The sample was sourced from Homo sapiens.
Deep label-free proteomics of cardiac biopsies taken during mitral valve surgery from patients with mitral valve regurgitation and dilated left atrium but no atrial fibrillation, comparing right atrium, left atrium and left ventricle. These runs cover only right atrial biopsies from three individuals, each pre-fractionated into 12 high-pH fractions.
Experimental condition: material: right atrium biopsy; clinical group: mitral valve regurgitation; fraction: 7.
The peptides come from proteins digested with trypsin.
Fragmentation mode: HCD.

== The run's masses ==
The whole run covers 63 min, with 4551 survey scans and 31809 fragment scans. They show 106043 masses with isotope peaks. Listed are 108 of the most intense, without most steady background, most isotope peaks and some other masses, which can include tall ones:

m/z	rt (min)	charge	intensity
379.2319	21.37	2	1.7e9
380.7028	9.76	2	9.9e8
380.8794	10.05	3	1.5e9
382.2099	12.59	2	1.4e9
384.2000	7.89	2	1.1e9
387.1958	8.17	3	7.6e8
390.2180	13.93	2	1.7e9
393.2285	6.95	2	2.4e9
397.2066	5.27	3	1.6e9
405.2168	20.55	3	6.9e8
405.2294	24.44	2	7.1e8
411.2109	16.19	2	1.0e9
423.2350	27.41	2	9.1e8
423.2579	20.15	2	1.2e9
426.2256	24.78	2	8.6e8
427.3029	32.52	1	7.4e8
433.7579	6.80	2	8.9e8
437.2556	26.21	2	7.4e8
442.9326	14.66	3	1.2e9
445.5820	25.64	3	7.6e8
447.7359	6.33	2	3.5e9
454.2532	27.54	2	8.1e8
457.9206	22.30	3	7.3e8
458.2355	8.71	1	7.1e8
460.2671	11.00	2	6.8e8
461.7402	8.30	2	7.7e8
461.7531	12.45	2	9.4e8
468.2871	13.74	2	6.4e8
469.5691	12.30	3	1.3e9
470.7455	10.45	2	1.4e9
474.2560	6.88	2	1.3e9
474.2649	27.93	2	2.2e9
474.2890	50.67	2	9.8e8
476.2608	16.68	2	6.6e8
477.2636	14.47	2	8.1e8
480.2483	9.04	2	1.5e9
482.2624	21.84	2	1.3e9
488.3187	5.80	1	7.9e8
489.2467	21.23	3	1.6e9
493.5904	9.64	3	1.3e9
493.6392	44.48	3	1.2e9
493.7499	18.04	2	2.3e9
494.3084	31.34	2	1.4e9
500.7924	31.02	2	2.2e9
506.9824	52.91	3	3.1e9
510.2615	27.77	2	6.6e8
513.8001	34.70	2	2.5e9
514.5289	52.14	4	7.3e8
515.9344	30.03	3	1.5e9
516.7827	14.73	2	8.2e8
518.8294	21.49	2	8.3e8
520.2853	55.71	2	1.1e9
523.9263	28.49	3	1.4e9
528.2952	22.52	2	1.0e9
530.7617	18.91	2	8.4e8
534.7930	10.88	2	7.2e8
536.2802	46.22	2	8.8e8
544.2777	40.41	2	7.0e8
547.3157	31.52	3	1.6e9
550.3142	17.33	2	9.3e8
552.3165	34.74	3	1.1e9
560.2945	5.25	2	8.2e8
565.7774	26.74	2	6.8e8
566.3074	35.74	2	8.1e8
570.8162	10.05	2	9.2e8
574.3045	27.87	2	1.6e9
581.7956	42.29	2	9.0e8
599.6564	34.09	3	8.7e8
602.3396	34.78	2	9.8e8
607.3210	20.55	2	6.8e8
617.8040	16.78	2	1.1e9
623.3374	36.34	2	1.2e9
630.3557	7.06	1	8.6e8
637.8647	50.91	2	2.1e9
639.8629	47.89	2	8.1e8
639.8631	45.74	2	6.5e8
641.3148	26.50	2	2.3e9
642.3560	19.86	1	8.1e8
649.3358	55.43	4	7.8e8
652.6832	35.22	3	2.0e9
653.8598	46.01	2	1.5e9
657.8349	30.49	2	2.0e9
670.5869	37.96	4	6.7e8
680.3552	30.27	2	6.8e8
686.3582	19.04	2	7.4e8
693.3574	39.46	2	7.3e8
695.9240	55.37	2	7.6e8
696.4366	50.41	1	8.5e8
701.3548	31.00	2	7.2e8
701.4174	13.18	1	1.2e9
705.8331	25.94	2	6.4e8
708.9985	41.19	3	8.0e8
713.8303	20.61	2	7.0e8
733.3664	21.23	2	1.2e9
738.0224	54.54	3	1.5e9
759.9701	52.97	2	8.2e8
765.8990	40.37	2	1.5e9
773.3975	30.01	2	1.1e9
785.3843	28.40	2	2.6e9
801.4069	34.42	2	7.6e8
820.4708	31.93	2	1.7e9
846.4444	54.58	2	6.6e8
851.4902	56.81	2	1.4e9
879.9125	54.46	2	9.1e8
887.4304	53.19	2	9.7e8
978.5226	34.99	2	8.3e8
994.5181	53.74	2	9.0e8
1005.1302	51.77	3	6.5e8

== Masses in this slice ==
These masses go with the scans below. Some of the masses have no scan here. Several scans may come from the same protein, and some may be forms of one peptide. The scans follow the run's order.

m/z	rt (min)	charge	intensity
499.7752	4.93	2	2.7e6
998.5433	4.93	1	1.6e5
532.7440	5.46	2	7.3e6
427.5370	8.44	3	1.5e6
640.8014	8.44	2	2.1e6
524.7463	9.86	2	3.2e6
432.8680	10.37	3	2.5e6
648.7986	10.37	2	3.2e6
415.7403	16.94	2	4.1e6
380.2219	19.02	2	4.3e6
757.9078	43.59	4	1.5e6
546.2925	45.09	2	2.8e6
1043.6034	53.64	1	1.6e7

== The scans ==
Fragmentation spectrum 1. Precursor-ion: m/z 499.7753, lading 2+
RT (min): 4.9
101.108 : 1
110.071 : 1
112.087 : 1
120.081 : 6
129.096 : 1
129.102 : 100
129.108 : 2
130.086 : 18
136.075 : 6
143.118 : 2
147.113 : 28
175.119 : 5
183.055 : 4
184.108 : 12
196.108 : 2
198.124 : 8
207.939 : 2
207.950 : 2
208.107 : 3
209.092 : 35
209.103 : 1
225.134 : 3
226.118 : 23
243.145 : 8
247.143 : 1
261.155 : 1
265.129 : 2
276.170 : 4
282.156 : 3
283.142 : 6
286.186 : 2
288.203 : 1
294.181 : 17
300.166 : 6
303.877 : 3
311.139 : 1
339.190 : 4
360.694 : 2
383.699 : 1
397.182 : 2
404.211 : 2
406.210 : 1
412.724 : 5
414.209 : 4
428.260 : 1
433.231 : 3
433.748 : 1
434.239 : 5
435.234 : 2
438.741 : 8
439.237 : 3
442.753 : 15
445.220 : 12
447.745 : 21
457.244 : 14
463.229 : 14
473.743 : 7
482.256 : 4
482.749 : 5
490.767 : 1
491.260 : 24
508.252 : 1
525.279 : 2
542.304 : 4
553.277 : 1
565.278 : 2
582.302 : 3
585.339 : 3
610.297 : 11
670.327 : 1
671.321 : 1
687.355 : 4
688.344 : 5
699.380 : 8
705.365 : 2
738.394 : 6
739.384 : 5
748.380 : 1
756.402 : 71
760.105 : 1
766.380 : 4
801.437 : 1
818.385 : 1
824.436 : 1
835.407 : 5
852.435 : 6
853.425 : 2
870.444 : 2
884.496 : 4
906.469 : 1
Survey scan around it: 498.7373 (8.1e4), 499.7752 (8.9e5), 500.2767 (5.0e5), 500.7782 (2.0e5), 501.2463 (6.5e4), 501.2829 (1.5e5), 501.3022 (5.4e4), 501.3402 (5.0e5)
Likeliest peptide: NKGNKYFK
Confidence: 0.99
From: Mitochondrial import receptor subunit TOM70 (TOMM70, O94826)
Fragment matches:
101.108: Imm-K
120.081: Imm-F
129.102: y1-H2O
130.086: y1-NH3
136.075: Imm-Y
147.113: y1
225.134: b2-H2O
226.118: b2-NH3
243.145: b2
276.170: y2-H2O
282.156: b3-H2O
283.142: b3-NH3
294.181: y2
300.166: b3
311.139: int. YF
397.182: b4-NH3
406.210: int. NKY
414.209: b4
428.260: int. KGNK
434.239: y7-NH3 2+
439.237: y3-H2O
442.753: y7 2+
457.244: y3
463.229: int. GNKY
490.767: precursor-H2O 2+
491.260: precursor-NH3 2+
525.279: b5-NH3
542.304: b5
553.277: int. NKYF
585.339: y4
687.355: b6-H2O
688.344: b6-NH3
699.380: y5
705.365: b6
756.402: y6
824.436: a7
835.407: b7-NH3
852.435: b7
884.496: y7

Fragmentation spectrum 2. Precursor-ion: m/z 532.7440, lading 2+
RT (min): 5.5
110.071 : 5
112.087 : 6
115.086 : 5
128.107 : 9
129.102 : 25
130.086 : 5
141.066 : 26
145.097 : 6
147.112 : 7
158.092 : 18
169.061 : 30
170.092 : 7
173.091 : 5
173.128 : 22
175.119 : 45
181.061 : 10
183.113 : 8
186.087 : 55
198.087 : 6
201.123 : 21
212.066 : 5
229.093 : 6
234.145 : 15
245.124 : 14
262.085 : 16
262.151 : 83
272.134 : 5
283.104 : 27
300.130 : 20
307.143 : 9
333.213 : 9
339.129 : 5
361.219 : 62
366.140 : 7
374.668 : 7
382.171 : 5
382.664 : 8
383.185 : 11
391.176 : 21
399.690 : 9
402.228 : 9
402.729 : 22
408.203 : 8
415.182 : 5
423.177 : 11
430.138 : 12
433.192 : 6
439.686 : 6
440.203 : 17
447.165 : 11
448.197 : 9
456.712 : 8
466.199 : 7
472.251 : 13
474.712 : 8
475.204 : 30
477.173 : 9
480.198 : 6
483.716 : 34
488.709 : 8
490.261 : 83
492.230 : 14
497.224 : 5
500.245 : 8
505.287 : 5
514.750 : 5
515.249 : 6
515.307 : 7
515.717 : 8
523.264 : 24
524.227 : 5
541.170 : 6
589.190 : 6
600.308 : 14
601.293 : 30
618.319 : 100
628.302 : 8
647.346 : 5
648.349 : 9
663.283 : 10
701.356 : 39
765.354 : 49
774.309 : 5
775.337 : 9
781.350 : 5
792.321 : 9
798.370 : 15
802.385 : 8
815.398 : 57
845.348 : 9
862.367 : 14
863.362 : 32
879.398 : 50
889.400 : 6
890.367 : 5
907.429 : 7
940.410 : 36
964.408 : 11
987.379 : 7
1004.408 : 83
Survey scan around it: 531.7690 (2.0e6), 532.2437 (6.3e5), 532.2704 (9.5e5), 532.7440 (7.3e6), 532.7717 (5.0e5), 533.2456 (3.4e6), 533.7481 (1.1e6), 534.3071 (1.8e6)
Likeliest peptide: ANNM[+15.9949]QEVSR
Confidence: 0.99
From: Mitochondrial disaggregase (CLPB, Q9H078)
Fragment matches:
112.087: Imm-R-NH3
158.092: a2
169.061: b2-NH3
175.119: y1
186.087: b2
229.093: int. NN
245.124: y2-NH3
262.085: int. NM[+15.9949]
262.151: y2
272.134: a3
283.104: b3-NH3
300.130: b3
361.219: y3
374.668: y6-NH3 2+
383.185: y6 2+
408.203: y7-CH4SO 2+
430.138: b4-NH3
440.203: y7 2+
447.165: b4
472.251: y4-H2O
488.709: y8-NH3 2+
490.261: y4
497.224: y8 2+
524.227: precursor-NH3 2+
600.308: y5-H2O
601.293: y5-NH3
618.319: y5
701.356: y6-CH4SO
765.354: y6
815.398: y7-CH4SO
862.367: y7-NH3
879.398: y7
890.367: b8

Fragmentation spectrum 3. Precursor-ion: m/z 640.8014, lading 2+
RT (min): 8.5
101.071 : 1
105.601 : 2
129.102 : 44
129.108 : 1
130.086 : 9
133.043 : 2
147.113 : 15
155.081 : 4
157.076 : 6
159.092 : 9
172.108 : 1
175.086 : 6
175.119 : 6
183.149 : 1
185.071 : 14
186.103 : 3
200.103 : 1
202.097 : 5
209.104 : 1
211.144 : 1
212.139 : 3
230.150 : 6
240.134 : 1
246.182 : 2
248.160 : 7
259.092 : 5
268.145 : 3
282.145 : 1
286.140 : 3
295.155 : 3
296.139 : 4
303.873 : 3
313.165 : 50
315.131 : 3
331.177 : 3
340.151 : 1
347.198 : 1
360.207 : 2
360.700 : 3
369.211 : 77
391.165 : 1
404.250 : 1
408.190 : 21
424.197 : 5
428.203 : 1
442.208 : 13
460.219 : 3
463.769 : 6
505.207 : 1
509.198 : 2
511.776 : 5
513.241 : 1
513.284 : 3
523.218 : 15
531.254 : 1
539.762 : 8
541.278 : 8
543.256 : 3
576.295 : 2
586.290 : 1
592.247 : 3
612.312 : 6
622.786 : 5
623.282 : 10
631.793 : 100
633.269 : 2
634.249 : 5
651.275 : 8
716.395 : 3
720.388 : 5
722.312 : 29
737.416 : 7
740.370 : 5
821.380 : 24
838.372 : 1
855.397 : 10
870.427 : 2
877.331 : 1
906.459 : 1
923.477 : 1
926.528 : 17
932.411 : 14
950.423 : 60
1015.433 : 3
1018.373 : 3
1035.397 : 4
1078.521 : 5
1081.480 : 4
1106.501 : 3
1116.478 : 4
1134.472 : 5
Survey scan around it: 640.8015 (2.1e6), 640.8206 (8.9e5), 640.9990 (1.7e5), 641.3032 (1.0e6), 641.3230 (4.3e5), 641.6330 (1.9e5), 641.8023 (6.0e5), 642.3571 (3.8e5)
Likeliest peptide: W[+15.9949]KEVAQDC[+57.0215]TK
Confidence: 0.90
From: Mitochondrial import receptor subunit TOM70 (TOMM70, O94826)
Fragment matches:
101.071: Imm-Q
129.102: y1-H2O
130.086: y1-NH3
133.043: Imm-C(cam)
147.113: y1
159.092: Imm-W
172.108: int. AQ-CO
175.086: a1
200.103: int. AQ
230.150: y2-H2O
248.160: y2
313.165: b2-H2O
315.131: int. AQD
331.177: b2
391.165: y3-NH3
408.190: y3
428.203: b7-H2O 2+
442.208: b3-H2O
460.219: b3
505.207: y4-H2O
523.218: y4
531.254: y9-NH3 2+
539.762: y9 2+
541.278: b4-H2O
612.312: b5-H2O
631.793: precursor-H2O 2+
633.269: y5-H2O
634.249: y5-NH3
651.275: y5
722.312: y6
740.370: b6-H2O
821.380: y7
855.397: b7-H2O
932.411: y8-H2O
950.423: y8
1015.433: b8-H2O
1078.521: y9
1116.478: b9-H2O

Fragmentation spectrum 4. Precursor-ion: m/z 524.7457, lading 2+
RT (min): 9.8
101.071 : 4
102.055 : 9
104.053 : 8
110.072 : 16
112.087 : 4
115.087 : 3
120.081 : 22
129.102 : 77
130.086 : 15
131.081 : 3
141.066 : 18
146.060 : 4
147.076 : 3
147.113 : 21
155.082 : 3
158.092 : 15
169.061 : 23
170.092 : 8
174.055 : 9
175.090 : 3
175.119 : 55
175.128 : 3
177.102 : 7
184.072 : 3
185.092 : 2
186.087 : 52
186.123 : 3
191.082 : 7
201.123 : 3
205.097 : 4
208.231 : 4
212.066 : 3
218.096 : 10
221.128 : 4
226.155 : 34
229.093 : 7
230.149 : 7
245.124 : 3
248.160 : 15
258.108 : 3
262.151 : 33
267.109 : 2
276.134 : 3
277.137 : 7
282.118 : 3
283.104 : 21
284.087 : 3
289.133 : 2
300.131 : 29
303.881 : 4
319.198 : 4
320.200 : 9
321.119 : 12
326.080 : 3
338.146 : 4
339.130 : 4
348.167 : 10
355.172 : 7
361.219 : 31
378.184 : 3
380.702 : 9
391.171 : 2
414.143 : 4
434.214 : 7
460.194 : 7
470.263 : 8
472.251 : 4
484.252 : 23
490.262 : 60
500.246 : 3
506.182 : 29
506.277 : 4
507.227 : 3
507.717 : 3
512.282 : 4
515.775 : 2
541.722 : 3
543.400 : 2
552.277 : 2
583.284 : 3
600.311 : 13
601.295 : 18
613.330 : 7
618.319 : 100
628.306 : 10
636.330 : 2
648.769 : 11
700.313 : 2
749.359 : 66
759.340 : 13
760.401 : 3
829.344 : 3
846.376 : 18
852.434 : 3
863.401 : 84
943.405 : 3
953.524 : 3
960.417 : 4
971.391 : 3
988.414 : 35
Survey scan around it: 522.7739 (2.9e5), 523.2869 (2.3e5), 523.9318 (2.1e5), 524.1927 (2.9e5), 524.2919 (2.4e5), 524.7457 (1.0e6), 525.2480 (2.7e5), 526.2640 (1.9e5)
Compared with scan 2, the neutral mass is about 16.00 Da lighter. The peaks in common include that scan's b2, b3, y1, y2, y3, y4 and y5. Shifted by that mass: that scan's y6 to 749.359, y7 to 863.401.
Likeliest peptide: ANNMQEVSR
Confidence: 0.99
From: Mitochondrial disaggregase (CLPB, Q9H078)
Fragment matches:
101.071: Imm-Q
102.055: Imm-E
104.053: Imm-M
112.087: Imm-R-NH3
158.092: a2
169.061: b2-NH3
175.119: y1
186.087: b2
229.093: int. NN
245.124: y2-NH3
258.108: int. QE
262.151: y2
282.118: b3-H2O
283.104: b3-NH3
300.131: b3
361.219: y3
414.143: b4-NH3
472.251: y4-H2O
490.262: y4
600.311: y5-H2O
601.295: y5-NH3
618.319: y5
749.359: y6
846.376: y7-NH3
863.401: y7
960.417: y8-NH3

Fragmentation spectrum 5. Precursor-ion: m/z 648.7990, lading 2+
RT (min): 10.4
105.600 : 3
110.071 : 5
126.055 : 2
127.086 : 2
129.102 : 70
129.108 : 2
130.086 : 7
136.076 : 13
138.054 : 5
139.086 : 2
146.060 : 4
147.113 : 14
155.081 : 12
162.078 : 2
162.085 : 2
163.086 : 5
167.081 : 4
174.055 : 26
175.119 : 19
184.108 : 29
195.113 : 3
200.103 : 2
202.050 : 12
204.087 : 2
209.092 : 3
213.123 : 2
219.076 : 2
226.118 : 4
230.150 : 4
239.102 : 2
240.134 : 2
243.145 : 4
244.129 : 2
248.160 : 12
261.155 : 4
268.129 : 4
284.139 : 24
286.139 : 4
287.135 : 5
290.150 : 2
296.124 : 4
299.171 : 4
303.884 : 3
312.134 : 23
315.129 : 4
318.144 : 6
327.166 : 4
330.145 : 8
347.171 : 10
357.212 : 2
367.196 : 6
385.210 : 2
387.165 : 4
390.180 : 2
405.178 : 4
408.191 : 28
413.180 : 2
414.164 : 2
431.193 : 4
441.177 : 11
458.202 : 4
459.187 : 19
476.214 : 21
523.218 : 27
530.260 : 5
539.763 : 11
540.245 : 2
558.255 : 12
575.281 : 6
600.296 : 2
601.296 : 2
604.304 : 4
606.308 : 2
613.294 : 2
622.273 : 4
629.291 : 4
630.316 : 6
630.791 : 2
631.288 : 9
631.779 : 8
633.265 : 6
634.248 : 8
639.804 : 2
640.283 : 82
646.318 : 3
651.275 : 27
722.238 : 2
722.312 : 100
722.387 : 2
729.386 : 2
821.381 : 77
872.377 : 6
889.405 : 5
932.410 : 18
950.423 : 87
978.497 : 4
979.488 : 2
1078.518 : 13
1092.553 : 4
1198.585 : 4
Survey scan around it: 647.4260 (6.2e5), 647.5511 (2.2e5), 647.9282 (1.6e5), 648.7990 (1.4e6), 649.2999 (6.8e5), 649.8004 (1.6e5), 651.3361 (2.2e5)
Against scan 3, this peptide measures about 16.00 Da heavier. Shared peaks include that scan's y3, y4, y5, y6, y7, y8, y9 and y9 2+. Moved by the same mass: that scan's b2 to 347.171, b3 to 476.214.
Likeliest peptide: W[+31.9898]KEVAQDC[+57.0215]TK
Confidence: 0.90
From: Mitochondrial import receptor subunit TOM70 (TOMM70, O94826)
Fragment matches:
129.102: y1-H2O
130.086: y1-NH3
147.113: y1
200.103: int. AQ
230.150: y2-H2O
248.160: y2
299.171: int. VAQ
315.129: int. AQD
330.145: b2-NH3
347.171: b2
357.212: int. KEV
390.180: y3-H2O
408.191: y3
458.202: b3-H2O
459.187: b3-NH3
476.214: b3
523.218: y4
539.763: y9 2+
558.255: b4-NH3
575.281: b4
629.291: b5-NH3
633.265: y5-H2O
634.248: y5-NH3
640.283: precursor-NH3 2+
646.318: b5
651.275: y5
722.312: y6
821.381: y7
872.377: b7-NH3
889.405: b7
932.410: y8-H2O
950.423: y8
1078.518: y9

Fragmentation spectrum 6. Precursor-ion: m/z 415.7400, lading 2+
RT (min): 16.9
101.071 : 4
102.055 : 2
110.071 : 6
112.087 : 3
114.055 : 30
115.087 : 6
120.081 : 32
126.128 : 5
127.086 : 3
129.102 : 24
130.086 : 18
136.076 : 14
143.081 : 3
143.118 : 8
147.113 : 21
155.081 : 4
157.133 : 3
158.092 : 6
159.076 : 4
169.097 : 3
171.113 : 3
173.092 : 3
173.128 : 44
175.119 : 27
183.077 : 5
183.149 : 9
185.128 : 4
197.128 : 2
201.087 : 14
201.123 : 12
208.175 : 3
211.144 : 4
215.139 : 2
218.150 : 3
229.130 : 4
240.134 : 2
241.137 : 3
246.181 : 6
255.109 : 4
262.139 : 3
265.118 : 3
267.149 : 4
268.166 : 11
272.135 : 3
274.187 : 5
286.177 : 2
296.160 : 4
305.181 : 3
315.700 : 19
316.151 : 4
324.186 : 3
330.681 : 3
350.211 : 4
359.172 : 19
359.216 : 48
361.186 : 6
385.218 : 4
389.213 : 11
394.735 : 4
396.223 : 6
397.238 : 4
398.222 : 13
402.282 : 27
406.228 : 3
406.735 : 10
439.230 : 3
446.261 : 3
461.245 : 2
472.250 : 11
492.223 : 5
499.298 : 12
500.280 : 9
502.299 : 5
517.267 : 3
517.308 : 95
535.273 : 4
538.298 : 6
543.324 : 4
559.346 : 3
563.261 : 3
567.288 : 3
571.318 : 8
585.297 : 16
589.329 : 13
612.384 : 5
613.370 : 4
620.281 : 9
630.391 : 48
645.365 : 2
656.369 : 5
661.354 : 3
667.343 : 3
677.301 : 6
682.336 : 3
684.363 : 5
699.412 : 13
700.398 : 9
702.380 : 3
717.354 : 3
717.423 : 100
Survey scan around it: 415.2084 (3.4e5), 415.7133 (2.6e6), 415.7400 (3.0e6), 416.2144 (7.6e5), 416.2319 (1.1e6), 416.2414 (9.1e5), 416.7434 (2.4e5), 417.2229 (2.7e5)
Likeliest peptide: [+42.0106]-ASLDRVK
Confidence: 0.99
From: Rab-like protein 3 (RABL3, Q5HYI8)
Fragment matches:
112.087: Imm-R-NH3
114.055: b1
129.102: y1-H2O
130.086: y1-NH3
147.113: y1
173.092: a2
173.128: int. SL-CO
183.077: b2-H2O
201.087: b2
201.123: int. SL
246.181: y2
272.135: int. DR
286.177: a3
296.160: b3-H2O
315.700: y5 2+
316.151: int. SLD
350.211: y6-H2O 2+
359.216: y6 2+
385.218: int. LDR
402.282: y3
406.735: precursor-H2O 2+
472.250: int. SLDR
499.298: y4-H2O
500.280: y4-NH3
517.308: y4
567.288: b5-H2O
585.297: b5
612.384: y5-H2O
613.370: y5-NH3
630.391: y5
656.369: a6
667.343: b6-NH3
684.363: b6
699.412: y6-H2O
700.398: y6-NH3
717.423: y6

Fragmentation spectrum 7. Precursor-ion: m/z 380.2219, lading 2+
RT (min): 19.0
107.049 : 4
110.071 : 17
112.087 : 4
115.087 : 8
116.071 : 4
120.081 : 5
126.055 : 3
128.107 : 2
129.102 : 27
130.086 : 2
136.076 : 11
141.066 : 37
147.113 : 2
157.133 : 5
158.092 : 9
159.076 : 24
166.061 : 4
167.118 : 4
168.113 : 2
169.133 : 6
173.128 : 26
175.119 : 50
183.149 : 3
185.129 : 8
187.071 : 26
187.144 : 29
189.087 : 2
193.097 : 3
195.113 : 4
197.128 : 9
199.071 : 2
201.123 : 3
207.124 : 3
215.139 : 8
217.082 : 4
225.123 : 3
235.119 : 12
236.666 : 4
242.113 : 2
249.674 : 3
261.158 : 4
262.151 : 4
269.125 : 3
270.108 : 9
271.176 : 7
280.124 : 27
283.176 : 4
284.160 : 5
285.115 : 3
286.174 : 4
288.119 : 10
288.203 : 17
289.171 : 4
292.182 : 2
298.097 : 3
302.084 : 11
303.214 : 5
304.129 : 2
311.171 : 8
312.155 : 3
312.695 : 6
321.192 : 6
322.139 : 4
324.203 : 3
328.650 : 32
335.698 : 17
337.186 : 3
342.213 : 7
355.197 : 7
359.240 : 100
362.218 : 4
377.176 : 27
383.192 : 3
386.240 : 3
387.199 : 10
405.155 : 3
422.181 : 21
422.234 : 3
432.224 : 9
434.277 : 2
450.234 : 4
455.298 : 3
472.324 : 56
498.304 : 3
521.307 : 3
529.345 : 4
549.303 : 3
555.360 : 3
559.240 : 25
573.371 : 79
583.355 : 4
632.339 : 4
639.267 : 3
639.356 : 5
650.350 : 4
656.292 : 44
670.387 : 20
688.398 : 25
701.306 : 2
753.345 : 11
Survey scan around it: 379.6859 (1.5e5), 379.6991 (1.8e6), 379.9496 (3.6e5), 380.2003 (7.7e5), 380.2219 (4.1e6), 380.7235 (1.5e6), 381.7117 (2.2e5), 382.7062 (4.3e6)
Likeliest peptide: ADTLALR
Confidence: 0.99
From: 5-phosphohydroxy-L-lysine phospho-lyase (PHYKPL, Q8IUZ5)
Fragment matches:
112.087: Imm-R-NH3
157.133: int. LA-CO
158.092: y1-NH3
159.076: a2
175.119: y1
185.129: int. LA
187.071: b2
187.144: int. TL-CO
189.087: int. DT-CO
197.128: int. TL-H2O
199.071: int. DT-H2O
215.139: int. TL
217.082: int. DT
236.666: y4 2+
270.108: b3-H2O
271.176: y2-NH3
286.174: int. TLA
288.119: b3
288.203: y2
335.698: y6-H2O 2+
342.213: y3-NH3
359.240: y3
383.192: b4-H2O
455.298: y4-NH3
472.324: y4
555.360: y5-H2O
573.371: y5
670.387: y6-H2O
688.398: y6
Probable co-eluting peptide: SIKGYTLPPHC[+57.0215]SR, 4+, precursor 379.70. Ions: b2 201.123, y2 262.151, b4 386.240, y3 422.181, b5 549.303, y4 559.240, b6 650.350, y5 656.292, y6 753.345

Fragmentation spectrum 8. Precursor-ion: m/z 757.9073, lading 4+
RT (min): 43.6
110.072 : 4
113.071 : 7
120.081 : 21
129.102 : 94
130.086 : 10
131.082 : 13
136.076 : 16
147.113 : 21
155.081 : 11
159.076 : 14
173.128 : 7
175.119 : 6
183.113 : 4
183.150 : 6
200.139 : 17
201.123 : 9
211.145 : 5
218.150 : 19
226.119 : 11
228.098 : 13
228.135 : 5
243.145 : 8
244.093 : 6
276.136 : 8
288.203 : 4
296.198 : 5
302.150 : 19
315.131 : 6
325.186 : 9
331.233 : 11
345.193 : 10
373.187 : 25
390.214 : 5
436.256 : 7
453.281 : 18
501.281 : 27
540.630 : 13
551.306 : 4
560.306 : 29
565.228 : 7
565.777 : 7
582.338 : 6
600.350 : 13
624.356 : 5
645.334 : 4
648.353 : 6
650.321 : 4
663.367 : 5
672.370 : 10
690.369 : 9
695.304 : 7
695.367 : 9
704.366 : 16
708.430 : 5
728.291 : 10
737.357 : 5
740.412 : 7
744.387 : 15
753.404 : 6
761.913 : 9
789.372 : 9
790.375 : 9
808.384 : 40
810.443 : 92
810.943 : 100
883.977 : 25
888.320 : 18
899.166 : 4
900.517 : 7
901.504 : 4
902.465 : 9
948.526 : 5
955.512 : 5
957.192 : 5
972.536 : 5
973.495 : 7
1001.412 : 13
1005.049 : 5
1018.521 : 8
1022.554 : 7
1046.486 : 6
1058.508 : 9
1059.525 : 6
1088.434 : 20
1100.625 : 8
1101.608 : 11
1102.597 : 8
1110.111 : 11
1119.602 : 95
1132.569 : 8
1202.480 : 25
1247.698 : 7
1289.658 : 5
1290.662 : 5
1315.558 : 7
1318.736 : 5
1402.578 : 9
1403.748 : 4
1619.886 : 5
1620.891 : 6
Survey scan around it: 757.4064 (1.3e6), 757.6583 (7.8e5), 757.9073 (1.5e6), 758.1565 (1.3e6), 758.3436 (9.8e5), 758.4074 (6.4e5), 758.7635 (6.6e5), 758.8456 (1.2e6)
Likeliest peptide: ASSSSM[+15.9949]KIPLNKFPGFAKPGTEQYLLAK as its M+2 isotope
Confidence: 0.99
From: Sorting nexin-9 (SNX9, Q9Y5X1)
Fragment matches:
120.081: Imm-F
129.102: y1-H2O
130.086: y1-NH3
131.082: a2
136.076: Imm-Y
147.113: y1
155.081: int. PG
159.076: b2
183.150: int. IP-CO
200.139: y2-H2O
201.123: y2-NH3
211.145: int. IP
218.150: y2
228.098: b3-H2O
228.135: int. LN
243.145: int. NK
276.136: int. M[+15.9949]K
302.150: int. FPG
315.131: b4-H2O
325.186: int. PLN
331.233: y3
373.187: int. PGFA
390.214: int. NKF
453.281: int. PLNK
501.281: int. PGFAK
540.630: y15 3+
551.306: y10-H2O 2+
560.306: y10 2+
600.350: int. PLNKF
624.356: y11 2+
695.304: b7
695.367: b13-H2O 2+
704.366: b13 2+
740.412: y20 3+
744.387: b14-NH3 2+
753.404: y14-NH3 2+
761.913: y14 2+
790.375: b8-H2O
808.384: b8
810.443: y15 2+
810.943: y15 2+ isotope
883.977: y16 2+
1005.049: y18 2+
1018.521: b10
1022.554: y9
1110.111: y20 2+
1119.602: y10
1132.569: b11
1247.698: y11
1318.736: y12
1619.886: y15
1620.891: y15 isotope

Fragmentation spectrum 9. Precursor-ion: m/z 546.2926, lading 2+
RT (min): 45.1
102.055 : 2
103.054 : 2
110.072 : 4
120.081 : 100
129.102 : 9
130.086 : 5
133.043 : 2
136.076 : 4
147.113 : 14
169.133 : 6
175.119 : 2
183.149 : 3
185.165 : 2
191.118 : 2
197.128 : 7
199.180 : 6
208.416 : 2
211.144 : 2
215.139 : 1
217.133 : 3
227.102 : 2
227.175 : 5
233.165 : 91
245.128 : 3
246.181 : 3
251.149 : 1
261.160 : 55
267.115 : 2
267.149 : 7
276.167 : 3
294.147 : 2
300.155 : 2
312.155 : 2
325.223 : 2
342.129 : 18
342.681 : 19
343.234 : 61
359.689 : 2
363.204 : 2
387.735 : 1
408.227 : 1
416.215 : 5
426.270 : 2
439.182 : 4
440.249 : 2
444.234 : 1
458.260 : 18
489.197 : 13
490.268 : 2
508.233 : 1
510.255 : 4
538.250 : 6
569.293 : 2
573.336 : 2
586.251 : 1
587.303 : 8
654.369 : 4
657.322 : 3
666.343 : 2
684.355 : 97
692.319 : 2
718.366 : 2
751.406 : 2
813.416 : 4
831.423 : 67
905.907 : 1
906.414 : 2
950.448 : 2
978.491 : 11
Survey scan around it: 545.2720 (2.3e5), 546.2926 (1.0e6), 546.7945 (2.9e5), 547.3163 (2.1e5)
Likeliest peptide: LFFPEDPVK
Confidence: 0.99
From: 5-phosphohydroxy-L-lysine phospho-lyase (PHYKPL, Q8IUZ5)
Fragment matches:
102.055: Imm-E
120.081: Imm-F
129.102: y1-H2O
130.086: y1-NH3
147.113: y1
169.133: int. PV-CO
197.128: int. PV
217.133: int. FP-CO
227.102: int. PE
233.165: a2
245.128: int. FP
246.181: y2
261.160: b2
312.155: int. DPV
325.223: y3-H2O
342.129: int. PED
342.681: y6 2+
343.234: y3
408.227: b3
416.215: y7 2+
439.182: int. PEDP
440.249: y4-H2O
458.260: y4
489.197: int. FPED
538.250: int. PEDPV
569.293: y5-H2O
587.303: y5
666.343: y6-H2O
684.355: y6
813.416: y7-H2O
831.423: y7
978.491: y8

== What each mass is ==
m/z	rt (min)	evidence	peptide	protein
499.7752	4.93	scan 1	NKGNKYFK	TOMM70
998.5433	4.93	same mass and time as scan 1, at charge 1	NKGNKYFK	TOMM70
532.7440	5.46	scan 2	ANNM[+15.9949]QEVSR	CLPB
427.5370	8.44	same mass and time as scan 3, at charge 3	W[+15.9949]KEVAQDC[+57.0215]TK	TOMM70
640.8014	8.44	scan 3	W[+15.9949]KEVAQDC[+57.0215]TK	TOMM70
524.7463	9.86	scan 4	ANNMQEVSR	CLPB
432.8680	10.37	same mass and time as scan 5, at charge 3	W[+31.9898]KEVAQDC[+57.0215]TK	TOMM70
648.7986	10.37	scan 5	W[+31.9898]KEVAQDC[+57.0215]TK	TOMM70
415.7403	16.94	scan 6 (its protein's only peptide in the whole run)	[+42.0106]-ASLDRVK	RABL3 (rests on one peptide)
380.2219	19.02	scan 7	ADTLALR	PHYKPL
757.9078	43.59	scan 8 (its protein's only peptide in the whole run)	ASSSSM[+15.9949]KIPLNKFPGFAKPGTEQYLLAK as its M+2 isotope	SNX9 (rests on one peptide)
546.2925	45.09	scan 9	LFFPEDPVK	PHYKPL
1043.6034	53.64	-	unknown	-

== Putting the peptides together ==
- Scans 1, 3 and 5: 2 peptides of Mitochondrial import receptor subunit TOM70 (TOMM70, O94826). These scans cover residues 119-126 and 169-178 of its 608 residues.
- Scans 7 and 9: 2 peptides of 5-phosphohydroxy-L-lysine phospho-lyase (PHYKPL, Q8IUZ5). These scans cover residues 9-15 and 25-33 of its 450 residues.